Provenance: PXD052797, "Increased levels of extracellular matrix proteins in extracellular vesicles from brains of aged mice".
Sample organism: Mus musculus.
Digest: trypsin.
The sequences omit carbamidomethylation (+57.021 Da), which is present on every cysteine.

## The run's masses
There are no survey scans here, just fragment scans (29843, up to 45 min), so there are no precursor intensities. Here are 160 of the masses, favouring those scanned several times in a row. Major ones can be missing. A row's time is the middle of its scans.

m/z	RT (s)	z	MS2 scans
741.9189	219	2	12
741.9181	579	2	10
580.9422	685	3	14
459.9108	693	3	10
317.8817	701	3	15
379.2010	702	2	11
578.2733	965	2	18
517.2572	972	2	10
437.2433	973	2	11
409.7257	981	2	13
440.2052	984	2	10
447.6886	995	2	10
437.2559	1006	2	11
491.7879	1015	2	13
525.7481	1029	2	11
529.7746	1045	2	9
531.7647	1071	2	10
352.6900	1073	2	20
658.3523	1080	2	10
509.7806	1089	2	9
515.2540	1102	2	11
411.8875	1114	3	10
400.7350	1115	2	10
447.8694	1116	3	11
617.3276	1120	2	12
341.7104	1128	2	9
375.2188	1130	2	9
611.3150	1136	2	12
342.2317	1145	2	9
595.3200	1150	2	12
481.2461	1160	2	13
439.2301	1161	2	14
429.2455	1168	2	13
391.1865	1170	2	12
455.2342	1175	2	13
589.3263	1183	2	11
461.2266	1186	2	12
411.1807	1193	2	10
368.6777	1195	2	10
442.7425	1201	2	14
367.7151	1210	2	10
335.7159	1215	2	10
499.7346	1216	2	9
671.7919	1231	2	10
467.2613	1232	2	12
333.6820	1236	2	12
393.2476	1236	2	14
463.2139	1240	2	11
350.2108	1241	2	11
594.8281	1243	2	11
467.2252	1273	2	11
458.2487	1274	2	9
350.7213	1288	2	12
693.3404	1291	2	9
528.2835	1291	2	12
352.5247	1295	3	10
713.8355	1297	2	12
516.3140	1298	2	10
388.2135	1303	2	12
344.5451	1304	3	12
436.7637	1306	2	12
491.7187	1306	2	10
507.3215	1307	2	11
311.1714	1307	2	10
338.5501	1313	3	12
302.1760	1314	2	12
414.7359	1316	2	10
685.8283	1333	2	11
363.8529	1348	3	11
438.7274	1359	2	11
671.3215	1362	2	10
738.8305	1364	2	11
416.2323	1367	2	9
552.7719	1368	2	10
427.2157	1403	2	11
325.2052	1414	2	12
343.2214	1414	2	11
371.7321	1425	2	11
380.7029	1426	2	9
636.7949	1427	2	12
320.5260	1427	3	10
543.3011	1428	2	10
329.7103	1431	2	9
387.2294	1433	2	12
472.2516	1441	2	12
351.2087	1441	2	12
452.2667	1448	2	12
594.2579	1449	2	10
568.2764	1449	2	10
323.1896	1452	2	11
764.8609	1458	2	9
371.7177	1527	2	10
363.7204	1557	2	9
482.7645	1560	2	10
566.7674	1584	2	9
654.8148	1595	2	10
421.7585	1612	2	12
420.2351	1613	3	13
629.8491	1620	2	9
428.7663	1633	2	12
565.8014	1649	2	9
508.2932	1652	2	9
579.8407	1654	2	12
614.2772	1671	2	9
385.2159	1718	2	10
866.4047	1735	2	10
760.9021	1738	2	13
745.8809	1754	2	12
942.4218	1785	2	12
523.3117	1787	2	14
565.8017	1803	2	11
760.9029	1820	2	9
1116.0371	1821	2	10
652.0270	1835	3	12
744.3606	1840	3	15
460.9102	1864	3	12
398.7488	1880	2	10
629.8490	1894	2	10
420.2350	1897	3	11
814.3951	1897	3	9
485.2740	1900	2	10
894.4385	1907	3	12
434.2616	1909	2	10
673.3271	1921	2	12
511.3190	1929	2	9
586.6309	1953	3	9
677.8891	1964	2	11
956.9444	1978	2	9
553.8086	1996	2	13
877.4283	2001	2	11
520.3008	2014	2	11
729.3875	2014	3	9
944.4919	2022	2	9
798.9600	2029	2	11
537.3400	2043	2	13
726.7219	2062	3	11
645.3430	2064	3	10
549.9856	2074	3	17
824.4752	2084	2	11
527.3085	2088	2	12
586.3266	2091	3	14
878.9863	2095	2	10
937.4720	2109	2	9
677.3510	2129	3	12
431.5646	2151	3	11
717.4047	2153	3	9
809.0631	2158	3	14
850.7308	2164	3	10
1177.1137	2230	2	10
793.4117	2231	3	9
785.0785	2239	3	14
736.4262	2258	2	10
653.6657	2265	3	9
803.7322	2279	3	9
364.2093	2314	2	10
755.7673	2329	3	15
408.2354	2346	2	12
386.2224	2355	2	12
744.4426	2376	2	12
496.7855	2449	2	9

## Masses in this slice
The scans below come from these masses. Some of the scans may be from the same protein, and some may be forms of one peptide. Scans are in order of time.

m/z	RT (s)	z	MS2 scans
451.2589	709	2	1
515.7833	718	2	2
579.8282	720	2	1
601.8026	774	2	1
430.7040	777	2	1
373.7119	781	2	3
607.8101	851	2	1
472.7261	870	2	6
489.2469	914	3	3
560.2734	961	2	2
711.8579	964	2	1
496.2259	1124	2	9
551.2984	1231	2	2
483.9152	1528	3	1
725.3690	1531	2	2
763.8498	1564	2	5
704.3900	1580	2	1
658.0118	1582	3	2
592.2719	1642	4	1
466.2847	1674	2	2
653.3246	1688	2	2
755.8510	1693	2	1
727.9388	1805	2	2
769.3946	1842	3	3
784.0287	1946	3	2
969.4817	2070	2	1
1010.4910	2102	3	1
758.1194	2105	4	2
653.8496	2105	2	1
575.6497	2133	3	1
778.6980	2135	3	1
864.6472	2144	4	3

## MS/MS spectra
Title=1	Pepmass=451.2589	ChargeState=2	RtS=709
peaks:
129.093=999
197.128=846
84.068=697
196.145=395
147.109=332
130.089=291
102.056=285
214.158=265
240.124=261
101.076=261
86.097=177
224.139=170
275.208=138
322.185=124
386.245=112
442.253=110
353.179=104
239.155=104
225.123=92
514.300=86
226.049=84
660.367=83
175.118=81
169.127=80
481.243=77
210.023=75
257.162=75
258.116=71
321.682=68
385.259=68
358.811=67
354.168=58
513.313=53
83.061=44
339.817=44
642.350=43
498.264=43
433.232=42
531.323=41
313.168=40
Proposed peptide: QIEQQKK, firm, 98%
Fragment annotation: imm. E at 102.056; a2 at 214.158; imm. L/I at 86.097; b2-H2O at 224.139; y2 at 275.208; y3-NH3 at 386.245; precursor-H2O^2 at 442.253; b3-H2O at 353.179; b2-NH3 at 225.123; y4-NH3 at 514.300; y5 at 660.367; b4-H2O at 481.243; y5-H2O^2 at 321.682; b3-NH3 at 354.168; y4-H2O at 513.313; y5-H2O at 642.350; y4 at 531.323

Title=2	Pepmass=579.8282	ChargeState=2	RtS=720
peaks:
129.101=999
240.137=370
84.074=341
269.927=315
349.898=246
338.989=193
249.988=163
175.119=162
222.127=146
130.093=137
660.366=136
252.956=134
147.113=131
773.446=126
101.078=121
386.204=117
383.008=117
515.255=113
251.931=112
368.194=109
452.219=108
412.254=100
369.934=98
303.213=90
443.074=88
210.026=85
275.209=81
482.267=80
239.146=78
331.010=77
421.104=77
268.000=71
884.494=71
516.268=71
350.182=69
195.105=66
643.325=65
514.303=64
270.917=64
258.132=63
Proposed peptide: EKQIEQQKK, firm, 99%
Fragment annotation: y1-H2O at 129.101; b2-H2O at 240.137; y5 at 660.366; y1 at 147.113; y6 at 773.446; b3 at 386.204; b3-H2O at 368.194; y2 at 275.209; b4-NH3 at 482.267; y7-NH3 at 884.494; y4-NH3 at 514.303

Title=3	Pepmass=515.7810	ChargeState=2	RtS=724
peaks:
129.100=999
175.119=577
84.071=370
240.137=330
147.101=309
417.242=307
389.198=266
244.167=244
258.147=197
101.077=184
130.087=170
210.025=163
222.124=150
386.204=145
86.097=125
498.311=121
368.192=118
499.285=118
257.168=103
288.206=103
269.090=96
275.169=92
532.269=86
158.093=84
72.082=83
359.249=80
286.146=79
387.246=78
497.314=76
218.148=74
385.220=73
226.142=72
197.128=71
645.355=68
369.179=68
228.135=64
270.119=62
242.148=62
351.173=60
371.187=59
Relative to scan 2, this peptide measures about 128.09 Da lighter. The peaks in common include scan 2's b3. Moved by the same mass: scan 2's y5 to 532.269 (y4 here), y6 to 645.355 (y5 here).
Proposed peptide: EKQIEQQK, good, 95%
Fragment annotation: y1-H2O at 129.100; b2-H2O at 240.137; b2 at 258.147; y1-NH3 at 130.087; b3 at 386.204; imm. L/I at 86.097; b3-H2O at 368.192; b4 at 499.285; y2 at 275.169; y4 at 532.269; y3-H2O at 385.220; y5 at 645.355; b3-NH3 at 369.179

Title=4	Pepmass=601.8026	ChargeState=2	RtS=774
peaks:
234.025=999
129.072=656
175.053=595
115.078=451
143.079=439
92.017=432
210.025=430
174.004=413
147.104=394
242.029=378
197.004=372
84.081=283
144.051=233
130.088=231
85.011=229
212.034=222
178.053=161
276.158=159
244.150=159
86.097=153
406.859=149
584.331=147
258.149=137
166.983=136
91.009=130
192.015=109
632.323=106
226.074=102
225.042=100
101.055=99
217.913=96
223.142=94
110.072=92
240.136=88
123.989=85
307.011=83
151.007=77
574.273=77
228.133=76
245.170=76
Proposed peptide: AAADNKDQLEK, good, 90%
Fragment annotation: b2 at 143.079; imm. K-NH3 at 84.081; y1-NH3 at 130.088; y2 at 276.158; imm. L/I at 86.097; y2-H2O at 258.149; y5 at 632.323

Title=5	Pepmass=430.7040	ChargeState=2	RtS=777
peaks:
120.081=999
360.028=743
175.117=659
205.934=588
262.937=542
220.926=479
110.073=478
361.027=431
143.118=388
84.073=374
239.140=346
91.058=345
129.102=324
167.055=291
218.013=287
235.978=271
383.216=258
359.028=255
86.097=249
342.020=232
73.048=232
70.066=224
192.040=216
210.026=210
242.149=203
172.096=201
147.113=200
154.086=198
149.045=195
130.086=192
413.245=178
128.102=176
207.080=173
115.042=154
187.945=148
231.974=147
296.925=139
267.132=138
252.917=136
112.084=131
Proposed peptide: FSQDHAR, fair, 75%
Fragment annotation: imm. F at 120.081; y1 at 175.117; imm. H at 110.073; y3 at 383.216

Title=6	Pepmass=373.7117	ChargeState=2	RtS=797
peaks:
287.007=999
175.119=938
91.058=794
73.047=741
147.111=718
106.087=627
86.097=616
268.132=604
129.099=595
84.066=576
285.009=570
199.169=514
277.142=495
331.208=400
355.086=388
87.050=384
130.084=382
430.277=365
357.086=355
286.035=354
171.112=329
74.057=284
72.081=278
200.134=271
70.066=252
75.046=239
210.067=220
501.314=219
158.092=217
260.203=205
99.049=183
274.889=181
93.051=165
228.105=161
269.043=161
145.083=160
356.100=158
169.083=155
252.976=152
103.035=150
Proposed peptide: GSTAVGVR, firm, 98%
Fragment annotation: y1 at 175.119; y3 at 331.208; y4 at 430.277; imm. V at 72.081; y5 at 501.314; y1-NH3 at 158.092

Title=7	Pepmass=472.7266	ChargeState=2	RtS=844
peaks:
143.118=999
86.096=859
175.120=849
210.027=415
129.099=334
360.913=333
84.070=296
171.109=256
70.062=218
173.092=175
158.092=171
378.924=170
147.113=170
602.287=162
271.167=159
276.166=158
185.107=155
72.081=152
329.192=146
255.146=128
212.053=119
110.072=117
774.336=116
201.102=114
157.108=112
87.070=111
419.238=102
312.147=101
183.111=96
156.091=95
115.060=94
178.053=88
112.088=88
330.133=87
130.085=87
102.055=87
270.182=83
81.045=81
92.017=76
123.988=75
Proposed peptide: GLGDSGEGPR, good, 90%
Fragment annotation: a2 at 143.118; imm. L/I at 86.096; y1 at 175.120; imm. P at 70.062; y1-NH3 at 158.092; y6 at 602.287; y3 at 329.192; y2-NH3 at 255.146; y8 at 774.336; y1-H2O at 157.108; imm. R-NH3 at 112.088; imm. E at 102.055

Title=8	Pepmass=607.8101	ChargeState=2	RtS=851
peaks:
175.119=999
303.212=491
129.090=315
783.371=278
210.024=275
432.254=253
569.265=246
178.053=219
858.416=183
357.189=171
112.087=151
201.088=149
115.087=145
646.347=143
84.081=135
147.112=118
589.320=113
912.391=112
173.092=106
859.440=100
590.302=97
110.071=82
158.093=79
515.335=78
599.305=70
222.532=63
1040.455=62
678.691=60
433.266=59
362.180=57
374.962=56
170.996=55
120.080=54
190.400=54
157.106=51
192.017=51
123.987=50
Proposed peptide: AERPDVDEKR, firm, 99%
Fragment annotation: y1 at 175.119; y2 at 303.212; b7 at 783.371; y3 at 432.254; b5 at 569.265; y7 at 858.416; b3 at 357.189; imm. R-NH3 at 112.087; b2 at 201.088; y5 at 646.347; imm. K-NH3 at 84.081; b8 at 912.391; a2 at 173.092; y1-NH3 at 158.093; precursor-NH3^2 at 599.305; y1-H2O at 157.106

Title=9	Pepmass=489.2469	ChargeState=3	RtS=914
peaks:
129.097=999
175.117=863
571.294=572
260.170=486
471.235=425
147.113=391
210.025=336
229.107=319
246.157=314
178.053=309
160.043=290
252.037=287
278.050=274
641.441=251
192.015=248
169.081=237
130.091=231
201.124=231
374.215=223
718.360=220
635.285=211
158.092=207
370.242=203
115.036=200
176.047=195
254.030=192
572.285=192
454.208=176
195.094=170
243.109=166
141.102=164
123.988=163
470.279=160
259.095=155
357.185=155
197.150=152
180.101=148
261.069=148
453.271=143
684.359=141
Proposed peptide: KIQM[Oxidation]SNLM[Oxidation]NQAR, firm, 99%
Fragment annotation: y1 at 175.117; y5-CH4SO at 571.294; y4-NH3 at 471.235; y2 at 246.157; y3 at 374.215; b6 at 718.360; y5 at 635.285; y1-NH3 at 158.092; b3 at 370.242; y3-NH3 at 357.185

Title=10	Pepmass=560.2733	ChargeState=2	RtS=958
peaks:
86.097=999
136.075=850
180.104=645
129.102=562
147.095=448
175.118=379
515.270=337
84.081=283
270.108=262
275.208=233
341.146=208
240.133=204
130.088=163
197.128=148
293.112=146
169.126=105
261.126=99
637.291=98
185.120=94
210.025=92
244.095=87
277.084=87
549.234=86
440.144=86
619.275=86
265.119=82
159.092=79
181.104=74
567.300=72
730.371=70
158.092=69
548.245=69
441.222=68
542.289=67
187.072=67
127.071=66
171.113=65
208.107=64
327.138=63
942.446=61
Proposed peptide: IM[Oxidation]EYYEKK, tentative, 40%
Fragment annotation: imm. L/I at 86.097; imm. Y at 136.075; y1-H2O at 129.102; imm. K-NH3 at 84.081; y2 at 275.208; y1-NH3 at 130.088; b2-CH4SO at 197.128; b2 at 261.126; y5 at 730.371

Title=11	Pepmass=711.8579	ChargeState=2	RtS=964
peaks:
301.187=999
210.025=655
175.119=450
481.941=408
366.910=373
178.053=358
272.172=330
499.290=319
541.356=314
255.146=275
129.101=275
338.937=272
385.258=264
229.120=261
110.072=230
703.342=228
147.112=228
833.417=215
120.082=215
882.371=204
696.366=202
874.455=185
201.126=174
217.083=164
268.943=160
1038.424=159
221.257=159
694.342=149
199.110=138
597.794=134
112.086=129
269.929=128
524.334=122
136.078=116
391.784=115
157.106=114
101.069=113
Proposed peptide: VESEQHGDRLPR, good, 90%
Fragment annotation: y1 at 175.119; y2 at 272.172; y4 at 541.356; y2-NH3 at 255.146; y3 at 385.258; b2 at 229.120; imm. H at 110.072; precursor-NH3^2 at 703.342; b8 at 882.371; y6-NH3 at 696.366; a2 at 201.126; y10^2 at 597.794; imm. R-NH3 at 112.086; y4-NH3 at 524.334; imm. Q at 101.069

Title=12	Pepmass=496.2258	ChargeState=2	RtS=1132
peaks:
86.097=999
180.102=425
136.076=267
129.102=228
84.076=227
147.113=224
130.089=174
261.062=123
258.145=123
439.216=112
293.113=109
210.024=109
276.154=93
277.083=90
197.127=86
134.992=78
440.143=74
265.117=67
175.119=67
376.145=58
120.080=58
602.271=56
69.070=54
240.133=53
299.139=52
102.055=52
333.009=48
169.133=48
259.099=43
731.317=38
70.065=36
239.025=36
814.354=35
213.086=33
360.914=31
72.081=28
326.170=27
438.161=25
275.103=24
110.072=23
Proposed peptide: IM[Oxidation]EYYEK, firm, 99%
Fragment annotation: imm. L/I at 86.097; imm. Y at 136.076; y1-H2O at 129.102; y1 at 147.113; y1-NH3 at 130.089; y2-H2O at 258.145; y3 at 439.216; internal EY at 293.113; y2 at 276.154; internal M[Oxidation]E at 277.083; b2-CH4SO at 197.127; internal M[Oxidation]EY at 440.143; internal EY-CO at 265.117; y4 at 602.271; imm. E at 102.055; y5 at 731.317; y6-CH4SO at 814.354; b3-CH4SO at 326.170; internal EY-H2O at 275.103

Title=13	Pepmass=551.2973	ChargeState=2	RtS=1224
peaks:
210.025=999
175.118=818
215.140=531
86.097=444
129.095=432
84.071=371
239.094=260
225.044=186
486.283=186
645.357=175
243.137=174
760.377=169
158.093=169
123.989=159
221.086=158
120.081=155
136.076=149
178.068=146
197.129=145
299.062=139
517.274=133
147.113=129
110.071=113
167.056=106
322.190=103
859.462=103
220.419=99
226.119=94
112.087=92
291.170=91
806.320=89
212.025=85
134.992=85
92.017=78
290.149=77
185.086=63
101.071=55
Proposed peptide: ELVDKNIDR, firm, 99%
Fragment annotation: y1 at 175.118; a2 at 215.140; imm. L/I at 86.097; y5 at 645.357; b2 at 243.137; y1-NH3 at 158.093; y4 at 517.274; y7 at 859.462; imm. R-NH3 at 112.087; y2 at 290.149

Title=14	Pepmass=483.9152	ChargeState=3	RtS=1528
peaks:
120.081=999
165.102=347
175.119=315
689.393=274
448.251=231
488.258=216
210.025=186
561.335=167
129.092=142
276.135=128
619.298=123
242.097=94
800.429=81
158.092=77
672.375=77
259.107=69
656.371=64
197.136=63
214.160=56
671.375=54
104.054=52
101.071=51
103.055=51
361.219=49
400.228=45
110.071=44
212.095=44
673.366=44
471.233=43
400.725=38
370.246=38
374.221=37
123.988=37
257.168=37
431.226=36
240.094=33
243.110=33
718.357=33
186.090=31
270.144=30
Against scan 9, this peptide measures about 16.00 Da lighter. Recurring here: that scan's b3, b6 and y1. Shifted by that mass: that scan's y5 to 619.298.
Proposed peptide: KIQM[Oxidation]SNLMNQAR, firm, 99%
Fragment annotation: y1 at 175.119; y4 at 488.258; y5 at 619.298; y1-NH3 at 158.092; imm. M at 104.054; imm. Q at 101.071; y4-NH3 at 471.233; b3 at 370.246; b6 at 718.357
Apparently also in the isolation window: FQQISSVR [z=2] - b2 at 276.135; y3 at 361.219; y4 at 448.251; y5 at 561.335; y6 at 689.393

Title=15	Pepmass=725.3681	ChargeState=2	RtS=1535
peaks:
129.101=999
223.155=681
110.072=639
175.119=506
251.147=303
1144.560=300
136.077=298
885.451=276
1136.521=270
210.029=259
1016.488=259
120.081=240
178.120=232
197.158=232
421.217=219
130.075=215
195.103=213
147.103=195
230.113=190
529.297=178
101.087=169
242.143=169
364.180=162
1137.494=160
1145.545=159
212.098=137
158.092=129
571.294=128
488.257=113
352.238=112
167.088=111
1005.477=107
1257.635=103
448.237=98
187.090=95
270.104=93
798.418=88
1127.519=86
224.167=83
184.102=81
Proposed peptide: KIQMSNLM[Oxidation]NQAR, tentative, 40% / KIQM[Oxidation]SNLMNQAR, speculative, 20%
These differ only in where the modification sits.
Fragment annotation, assuming the first: y1 at 175.119; y10-CH4SO at 1144.560; y8-CH4SO at 885.451; y9-CH4SO at 1016.488; y1-NH3 at 158.092; b5-NH3 at 571.294; y4 at 488.257; b3-H2O at 352.238; y11-CH4SO at 1257.635; b7-NH3 at 798.418

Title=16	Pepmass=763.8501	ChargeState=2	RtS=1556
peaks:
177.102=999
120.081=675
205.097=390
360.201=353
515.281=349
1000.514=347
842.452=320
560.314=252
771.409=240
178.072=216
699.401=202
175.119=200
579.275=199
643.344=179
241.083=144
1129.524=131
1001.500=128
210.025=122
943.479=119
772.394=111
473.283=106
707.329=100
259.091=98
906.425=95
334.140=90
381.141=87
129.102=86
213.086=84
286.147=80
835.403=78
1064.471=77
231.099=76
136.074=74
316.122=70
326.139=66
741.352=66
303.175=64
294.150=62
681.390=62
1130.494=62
Proposed peptide: GFEEGTAQM[Oxidation]SLGQR, firm, 99%
Fragment annotation: a2 at 177.102; imm. F at 120.081; b2 at 205.097; y3 at 360.201; y10-CH4SO at 1000.514; y8-CH4SO at 842.452; y5 at 560.314; y7-CH4SO at 771.409; y1 at 175.119; internal EE-H2O at 241.083; y4 at 473.283; internal EE at 259.091; b3 at 334.140; y2-NH3 at 286.147; y7 at 835.403; internal EE-CO at 231.099; y2 at 303.175

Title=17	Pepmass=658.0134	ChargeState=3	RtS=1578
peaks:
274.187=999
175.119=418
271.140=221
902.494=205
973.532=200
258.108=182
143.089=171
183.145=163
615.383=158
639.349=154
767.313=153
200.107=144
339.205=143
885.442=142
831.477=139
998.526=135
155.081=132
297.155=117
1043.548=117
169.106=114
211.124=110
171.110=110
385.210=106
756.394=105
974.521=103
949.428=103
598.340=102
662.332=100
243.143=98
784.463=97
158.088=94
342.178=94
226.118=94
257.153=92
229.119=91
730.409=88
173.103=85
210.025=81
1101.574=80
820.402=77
Proposed peptide: ATVPLQSNVIEASPDM[Oxidation]KR, tentative, 60%
Fragment annotation: y1 at 175.119; y8-CH4SO at 885.442; y9-CH4SO at 998.526; b2-H2O at 155.081; y8 at 949.428; y5 at 662.332; y7 at 820.402
Apparently also in the isolation window: AAAGAAATDLEVVR [z=2] - b4 at 271.140; y2 at 274.187; b5 at 342.178; y5 at 615.383; y6 at 730.409; y8 at 902.494; y9 at 973.532

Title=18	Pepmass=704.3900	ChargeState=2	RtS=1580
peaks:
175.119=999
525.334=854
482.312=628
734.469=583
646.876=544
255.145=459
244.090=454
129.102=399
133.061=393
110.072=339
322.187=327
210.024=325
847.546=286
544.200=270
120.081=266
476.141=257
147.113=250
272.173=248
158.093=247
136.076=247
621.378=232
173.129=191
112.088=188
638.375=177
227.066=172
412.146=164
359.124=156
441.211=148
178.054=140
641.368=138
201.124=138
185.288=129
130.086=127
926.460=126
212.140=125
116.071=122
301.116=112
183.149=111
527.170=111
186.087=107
Proposed peptide: DQDNAIIRPLPR, firm, 99%
Fragment annotation: y1 at 175.119; y9^2 at 525.334; y4 at 482.312; y6-NH3 at 734.469; y11^2 at 646.876; y2-NH3 at 255.145; b2 at 244.090; y7-NH3 at 847.546; b5 at 544.200; y2 at 272.173; y1-NH3 at 158.093; y5-NH3 at 621.378; imm. R-NH3 at 112.088; b2-NH3 at 227.066; b3 at 359.124; b8 at 926.460; internal DNA at 301.116; b5-NH3 at 527.170; internal NA at 186.087

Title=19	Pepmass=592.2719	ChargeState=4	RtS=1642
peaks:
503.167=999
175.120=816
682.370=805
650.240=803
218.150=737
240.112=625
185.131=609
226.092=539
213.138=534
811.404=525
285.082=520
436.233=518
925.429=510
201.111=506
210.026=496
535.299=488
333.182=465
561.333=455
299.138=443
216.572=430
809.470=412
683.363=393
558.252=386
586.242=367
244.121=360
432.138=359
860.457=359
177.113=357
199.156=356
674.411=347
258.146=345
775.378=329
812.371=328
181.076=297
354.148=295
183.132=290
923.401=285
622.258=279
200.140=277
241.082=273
Proposed peptide: HM[Oxidation]M[Oxidation]AFIEQEANEKAEEIDAK, good, 90%
Fragment annotation: b4 at 503.167; b5 at 650.240; y2 at 218.150; y3 at 333.182; b3^2 at 216.572; b5-CH4SO at 586.242; b3 at 432.138; y7 at 775.378; y2-H2O at 200.140

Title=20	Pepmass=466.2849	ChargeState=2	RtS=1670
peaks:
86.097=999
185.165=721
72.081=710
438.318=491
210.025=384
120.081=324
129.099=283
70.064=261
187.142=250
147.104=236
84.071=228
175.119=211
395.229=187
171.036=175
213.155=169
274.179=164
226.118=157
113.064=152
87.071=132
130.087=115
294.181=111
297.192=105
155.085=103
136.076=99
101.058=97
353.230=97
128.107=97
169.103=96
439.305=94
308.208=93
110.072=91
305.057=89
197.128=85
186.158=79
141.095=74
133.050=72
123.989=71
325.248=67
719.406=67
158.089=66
Proposed peptide: VLGPAVTFK, good, 90%
Fragment annotation: imm. L/I at 86.097; a2 at 185.165; imm. V at 72.081; imm. F at 120.081; imm. P at 70.064; y3 at 395.229; internal GPA at 226.118; y1-NH3 at 130.087; y2 at 294.181; y7 at 719.406

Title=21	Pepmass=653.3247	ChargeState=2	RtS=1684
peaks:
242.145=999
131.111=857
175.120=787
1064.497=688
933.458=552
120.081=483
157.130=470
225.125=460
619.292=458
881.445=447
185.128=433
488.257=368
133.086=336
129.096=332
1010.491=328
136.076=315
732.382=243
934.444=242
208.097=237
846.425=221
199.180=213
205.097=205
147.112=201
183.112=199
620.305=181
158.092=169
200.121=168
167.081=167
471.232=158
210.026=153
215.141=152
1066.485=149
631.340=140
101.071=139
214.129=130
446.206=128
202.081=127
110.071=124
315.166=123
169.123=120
Compared with scan 14, the neutral mass is about 144.09 Da lighter. The peaks in common include scan 14's y1, y4 and y5.
Proposed peptide: IQMSNLMNQAR, firm, 99%
Fragment annotation: y1 at 175.120; y9 at 1064.497; y8 at 933.458; b2-NH3 at 225.125; y5 at 619.292; y4 at 488.257; y6 at 732.382; y7 at 846.425; y1-NH3 at 158.092; y4-NH3 at 471.232; imm. Q at 101.071; internal MSNL at 446.206; internal SN at 202.081; internal SNL at 315.166

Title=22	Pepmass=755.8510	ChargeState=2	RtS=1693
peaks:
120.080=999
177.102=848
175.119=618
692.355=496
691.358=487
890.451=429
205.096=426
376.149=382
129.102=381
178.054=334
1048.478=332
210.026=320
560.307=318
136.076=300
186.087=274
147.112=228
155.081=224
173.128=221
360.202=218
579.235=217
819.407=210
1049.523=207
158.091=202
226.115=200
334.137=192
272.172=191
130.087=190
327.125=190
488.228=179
Against scan 16, the neutral mass is about 16.00 Da lighter. Recurring here: that scan's b2, b3, y1, y3 and y5. Shifted by that mass: scan 16's y7 to 819.407.
Proposed peptide: GFEEGTAQMSLGQR, firm, 99%
Fragment annotation: imm. F at 120.080; a2 at 177.102; y1 at 175.119; y6 at 691.358; y8 at 890.451; b2 at 205.096; y5 at 560.307; internal GQ at 186.087; y3 at 360.202; y7 at 819.407; y1-NH3 at 158.091; b3 at 334.137

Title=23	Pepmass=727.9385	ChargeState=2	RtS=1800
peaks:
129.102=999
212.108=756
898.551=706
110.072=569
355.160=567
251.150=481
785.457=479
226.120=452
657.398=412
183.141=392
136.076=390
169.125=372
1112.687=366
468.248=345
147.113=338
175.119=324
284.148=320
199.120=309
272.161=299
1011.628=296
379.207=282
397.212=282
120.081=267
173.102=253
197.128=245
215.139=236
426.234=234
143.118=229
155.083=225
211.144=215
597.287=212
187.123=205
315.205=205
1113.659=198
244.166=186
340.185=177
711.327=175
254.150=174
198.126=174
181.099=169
Proposed peptide: ATGLTILQSGIRPK, firm, 99%
Fragment annotation: y1-H2O at 129.102; y8 at 898.551; y7 at 785.457; y6 at 657.398; y10 at 1112.687; y1 at 147.113; internal TGL at 272.161; y9 at 1011.628; b5-H2O at 426.234; b2-H2O at 155.083; y2 at 244.166; internal TGL-H2O at 254.150

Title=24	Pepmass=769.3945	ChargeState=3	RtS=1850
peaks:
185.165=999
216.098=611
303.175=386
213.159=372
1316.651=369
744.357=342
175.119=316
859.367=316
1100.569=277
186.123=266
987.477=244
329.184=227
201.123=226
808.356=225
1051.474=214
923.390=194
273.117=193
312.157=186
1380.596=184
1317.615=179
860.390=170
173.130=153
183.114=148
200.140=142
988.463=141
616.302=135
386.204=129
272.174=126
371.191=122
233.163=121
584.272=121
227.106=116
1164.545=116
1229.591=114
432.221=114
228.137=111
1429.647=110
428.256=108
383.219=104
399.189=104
Proposed peptide: LVTNLSGQLSELKDQM[Oxidation]TEQR, good, 90%
Fragment annotation: a2 at 185.165; y2 at 303.175; b2 at 213.159; y6-CH4SO at 744.357; y1 at 175.119; y9-CH4SO at 1100.569; y8-CH4SO at 987.477; y6 at 808.356; y8 at 1051.474; y7 at 923.390; internal SGQ at 273.117; y17-NH3^2 at 988.463; y5-CH4SO at 616.302; internal LSGQ at 386.204; y9 at 1164.545; y3 at 432.221; b4 at 428.256

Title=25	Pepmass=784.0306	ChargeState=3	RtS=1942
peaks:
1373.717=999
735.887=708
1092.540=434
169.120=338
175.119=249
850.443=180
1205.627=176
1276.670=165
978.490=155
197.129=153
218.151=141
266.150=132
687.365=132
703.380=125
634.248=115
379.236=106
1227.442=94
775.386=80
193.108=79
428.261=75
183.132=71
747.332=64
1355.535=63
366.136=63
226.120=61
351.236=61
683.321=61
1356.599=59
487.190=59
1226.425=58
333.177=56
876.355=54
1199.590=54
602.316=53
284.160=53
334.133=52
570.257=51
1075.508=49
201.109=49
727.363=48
Relative to scan 19, the neutral mass is about 15.99 Da lighter. Shared peaks include scan 19's y2, y3 and y7. Moved by the same mass: scan 19's b5 to 634.248.
Proposed peptide: HMM[Oxidation]AFIEQEANEKAEEIDAK, tentative, 55% / HM[Oxidation]MAFIEQEANEKAEEIDAK, speculative, 35%
These differ only in where the modification sits.
Fragment annotation, assuming the first: y2 at 218.151; b5 at 634.248; y7 at 775.386; b6 at 747.332; y3 at 333.177; y11-H2O at 1199.590

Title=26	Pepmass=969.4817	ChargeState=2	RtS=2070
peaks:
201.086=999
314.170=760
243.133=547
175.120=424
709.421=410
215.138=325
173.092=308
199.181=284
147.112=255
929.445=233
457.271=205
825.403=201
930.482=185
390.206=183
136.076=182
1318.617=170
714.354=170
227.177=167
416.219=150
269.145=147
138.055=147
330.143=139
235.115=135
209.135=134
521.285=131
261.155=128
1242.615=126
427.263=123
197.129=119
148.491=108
Proposed peptide: AELLEFLESQQENM[Oxidation]IK, tentative, 50%
Fragment annotation: b2 at 201.086; b3 at 314.170; a2 at 173.092; y1 at 147.112; y3-NH3 at 390.206; y4 at 521.285; b4 at 427.263

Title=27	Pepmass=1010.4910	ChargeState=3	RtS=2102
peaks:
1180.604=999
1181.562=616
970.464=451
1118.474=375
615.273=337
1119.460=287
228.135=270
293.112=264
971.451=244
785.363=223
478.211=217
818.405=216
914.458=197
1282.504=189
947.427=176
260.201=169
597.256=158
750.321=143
Proposed peptide: KPPM[Oxidation]M[Oxidation]SIDDAYEVLNLPIGQGLHDESK, tentative, 60%
Fragment annotation: y11 at 1180.604; y9 at 970.464; b10 at 1118.474; y5 at 615.273; internal LN at 228.135; internal YE at 293.112; y4 at 478.211; y5-H2O at 597.256

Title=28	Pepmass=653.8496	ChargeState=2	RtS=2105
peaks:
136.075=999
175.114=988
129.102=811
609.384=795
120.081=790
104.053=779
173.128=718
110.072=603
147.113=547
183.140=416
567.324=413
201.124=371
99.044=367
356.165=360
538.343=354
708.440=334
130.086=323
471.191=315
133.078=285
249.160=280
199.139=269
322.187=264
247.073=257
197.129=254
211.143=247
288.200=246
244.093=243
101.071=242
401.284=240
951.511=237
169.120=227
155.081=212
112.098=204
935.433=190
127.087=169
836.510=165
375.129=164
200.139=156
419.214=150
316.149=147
Proposed peptide: [Gln->pyro-Glu]-QLMDQVAHILR, firm, 99%
Fragment annotation: y5 at 609.384; imm. M at 104.053; imm. H at 110.072; b3 at 356.165; y4 at 538.343; y6 at 708.440; b4 at 471.191; internal AHI at 322.187; a2 at 197.129; y2 at 288.200; imm. Q at 101.071; y3 at 401.284; y7 at 836.510; internal MDQ at 375.129

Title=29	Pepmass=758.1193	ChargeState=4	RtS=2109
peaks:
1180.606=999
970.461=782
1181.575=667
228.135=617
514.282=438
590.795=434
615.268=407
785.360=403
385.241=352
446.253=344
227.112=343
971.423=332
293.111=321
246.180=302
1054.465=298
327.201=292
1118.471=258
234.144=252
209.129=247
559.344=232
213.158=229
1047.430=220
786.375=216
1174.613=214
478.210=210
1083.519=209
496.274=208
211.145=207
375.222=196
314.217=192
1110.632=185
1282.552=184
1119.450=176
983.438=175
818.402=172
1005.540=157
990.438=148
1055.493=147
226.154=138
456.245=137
Proposed peptide: KPPM[Oxidation]M[Oxidation]SIDDAYEVLNLPIGQGLHDESK, good, 90%
Fragment annotation: y11 at 1180.606; y9 at 970.461; y11^2 at 590.795; y5 at 615.268; y7 at 785.360; b4-NH3^2 at 227.112; internal VLN at 327.201; b10 at 1118.471; y2 at 234.144; b2-NH3 at 209.129; b9 at 1047.430; y4 at 478.210; y10 at 1083.519; b9-CH4SO at 983.438; b2 at 226.154

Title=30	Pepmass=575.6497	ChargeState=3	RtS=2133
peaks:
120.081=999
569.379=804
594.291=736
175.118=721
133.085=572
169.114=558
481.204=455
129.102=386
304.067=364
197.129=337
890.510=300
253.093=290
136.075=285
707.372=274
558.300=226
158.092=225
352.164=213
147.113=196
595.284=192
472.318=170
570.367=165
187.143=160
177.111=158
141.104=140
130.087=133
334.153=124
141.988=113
Proposed peptide: HDVELLQSSFPAILR, firm, 99%
Fragment annotation: imm. F at 120.081; y5 at 569.379; b5 at 594.291; y1 at 175.118; b4 at 481.204; y8 at 890.510; b2 at 253.093; b6 at 707.372; y1-NH3 at 158.092; b3 at 352.164; y4 at 472.318; b3-H2O at 334.153

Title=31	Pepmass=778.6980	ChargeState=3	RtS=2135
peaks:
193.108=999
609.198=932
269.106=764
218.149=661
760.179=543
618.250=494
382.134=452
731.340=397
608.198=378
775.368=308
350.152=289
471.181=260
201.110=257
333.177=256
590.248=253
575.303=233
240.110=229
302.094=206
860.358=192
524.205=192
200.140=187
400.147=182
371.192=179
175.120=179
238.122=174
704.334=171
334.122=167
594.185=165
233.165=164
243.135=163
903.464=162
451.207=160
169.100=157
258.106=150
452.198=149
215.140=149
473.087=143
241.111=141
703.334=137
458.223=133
Relative to scan 19, this peptide measures about 31.99 Da lighter. Shared peaks include that scan's y2, y3 and y7. Moved by the same mass: that scan's b3 to 400.147, b4 to 471.181, b5 to 618.250.
Proposed peptide: HMMAFIEQEANEKAEEIDAK, firm, 99%
Fragment annotation: b2 at 269.106; y2 at 218.149; b5 at 618.250; b3-H2O at 382.134; b6 at 731.340; y7 at 775.368; internal MAF at 350.152; b4 at 471.181; y3 at 333.177; y5 at 575.303; y2-H2O at 200.140; b3 at 400.147; internal IEQ at 371.192; y6 at 704.334; internal MMA at 334.122; y8 at 903.464; a2 at 241.111; a6 at 703.334; internal EKAE at 458.223

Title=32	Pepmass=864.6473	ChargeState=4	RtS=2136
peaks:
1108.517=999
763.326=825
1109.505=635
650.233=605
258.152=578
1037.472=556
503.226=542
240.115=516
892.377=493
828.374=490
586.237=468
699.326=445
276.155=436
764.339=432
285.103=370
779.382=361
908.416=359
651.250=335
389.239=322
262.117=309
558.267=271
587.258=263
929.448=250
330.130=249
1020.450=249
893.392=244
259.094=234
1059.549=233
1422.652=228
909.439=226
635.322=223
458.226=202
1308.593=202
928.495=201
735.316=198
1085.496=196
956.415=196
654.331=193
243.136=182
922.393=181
Proposed peptide: HM[Oxidation]M[Oxidation]AFIEQEANEKAEEIDAKAEEEFNIEK, good, 90%
Fragment annotation: y9 at 1108.517; b6 at 763.326; b5 at 650.233; y8 at 1037.472; b7 at 892.377; b7-CH4SO at 828.374; b6-CH4SO at 699.326; y2 at 276.155; b2 at 285.103; y6 at 779.382; y3 at 389.239; internal FN at 262.117; internal AEE at 330.130; y8-NH3 at 1020.450; internal EE at 259.094; y12 at 1422.652; internal EKAE at 458.226; y11^2 at 654.331; y4-H2O^2 at 243.136

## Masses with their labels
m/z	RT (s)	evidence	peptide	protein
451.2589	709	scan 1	QIEQQKK	Atp6v1e1 (or a close relative)
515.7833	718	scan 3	EKQIEQQK	Atp6v1e1 (or a close relative)
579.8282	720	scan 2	EKQIEQQKK	Atp6v1e1 (or a close relative)
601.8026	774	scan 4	AAADNKDQLEK	Ptprn2
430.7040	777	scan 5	FSQDHAR (uncertain)	Dnajc13, if the peptide is right
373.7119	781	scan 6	GSTAVGVR	Psma7
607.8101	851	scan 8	AERPDVDEKR	Dync1h1
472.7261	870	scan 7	GLGDSGEGPR	Asphd1
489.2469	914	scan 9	KIQM[Oxidation]SNLM[Oxidation]NQAR	Atp6v1e1
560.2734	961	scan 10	IM[Oxidation]EYYEKK (only a guess)	Atp6v1e1, if the peptide is right
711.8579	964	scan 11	VESEQHGDRLPR	Dnajc13
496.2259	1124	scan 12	IM[Oxidation]EYYEK	Atp6v1e1
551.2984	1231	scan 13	ELVDKNIDR	Yif1b
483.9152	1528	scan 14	KIQM[Oxidation]SNLMNQAR	Atp6v1e1
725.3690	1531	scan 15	KIQMSNLM[Oxidation]NQAR (only a guess)	Atp6v1e1, if the peptide is right
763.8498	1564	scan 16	GFEEGTAQM[Oxidation]SLGQR	Fkbp1b
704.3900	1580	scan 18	DQDNAIIRPLPR	Dnajc13
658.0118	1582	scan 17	ATVPLQSNVIEASPDM[Oxidation]KR (uncertain)	Dnajc13, if the peptide is right
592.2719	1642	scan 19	HM[Oxidation]M[Oxidation]AFIEQEANEKAEEIDAK	Atp6v1e1 (or a close relative)
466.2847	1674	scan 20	VLGPAVTFK	Ptprn2
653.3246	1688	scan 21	IQMSNLMNQAR	Atp6v1e1
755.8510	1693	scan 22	GFEEGTAQMSLGQR	Fkbp1b
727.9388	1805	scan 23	ATGLTILQSGIRPK	Ptprn2
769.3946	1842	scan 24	LVTNLSGQLSELKDQM[Oxidation]TEQR	Itpr1
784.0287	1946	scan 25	HMM[Oxidation]AFIEQEANEKAEEIDAK (site uncertain)	Atp6v1e1 (or a close relative)
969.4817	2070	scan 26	AELLEFLESQQENM[Oxidation]IK (only a guess)	Dnajc13, if the peptide is right
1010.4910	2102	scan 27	KPPM[Oxidation]M[Oxidation]SIDDAYEVLNLPIGQGLHDESK (uncertain)	Dnajc13, if the peptide is right
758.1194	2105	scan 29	KPPM[Oxidation]M[Oxidation]SIDDAYEVLNLPIGQGLHDESK	Dnajc13
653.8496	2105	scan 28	[Gln->pyro-Glu]-QLMDQVAHILR	Ptprn2
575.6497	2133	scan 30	HDVELLQSSFPAILR	Asphd1
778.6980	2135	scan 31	HMMAFIEQEANEKAEEIDAK	Atp6v1e1 (or a close relative)
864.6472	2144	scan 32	HM[Oxidation]M[Oxidation]AFIEQEANEKAEEIDAKAEEEFNIEK	Atp6v1e1 (or a close relative)

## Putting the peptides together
- Scans 1, 2, 3, 9, 12, 14, 19, 21, 25, 31 and 32: 8 peptides of V-type proton ATPase subunit E 1 (Atp6v1e1, P50518). These scans cover residues 14-42, 53-59 and 61-80 of its 226 residues. 5 of the peptides could also come from a close relative. Scans 10 and 15 may belong here too.
- Scans 4, 20, 23 and 28: 4 peptides of Receptor-type tyrosine-protein phosphatase N2 (Ptprn2, P80560). These scans cover residues 514-524, 535-543 and 559-583 of its 1001 residues.
- Scans 7 and 30: 2 peptides of Aspartate beta-hydroxylase domain-containing protein 1 (Asphd1, Q2TA57). These scans cover residues 102-111 and 178-192 of its 360 residues.
- Scans 11, 18 and 29: 3 peptides of DnaJ heat shock protein family (Hsp40) member C13 (Dnajc13, D4AFX7). These scans cover residues 1067-1078, 1298-1324 and 1742-1753 of its 2248 residues. Scans 5, 17, 26 and 27 may belong here too.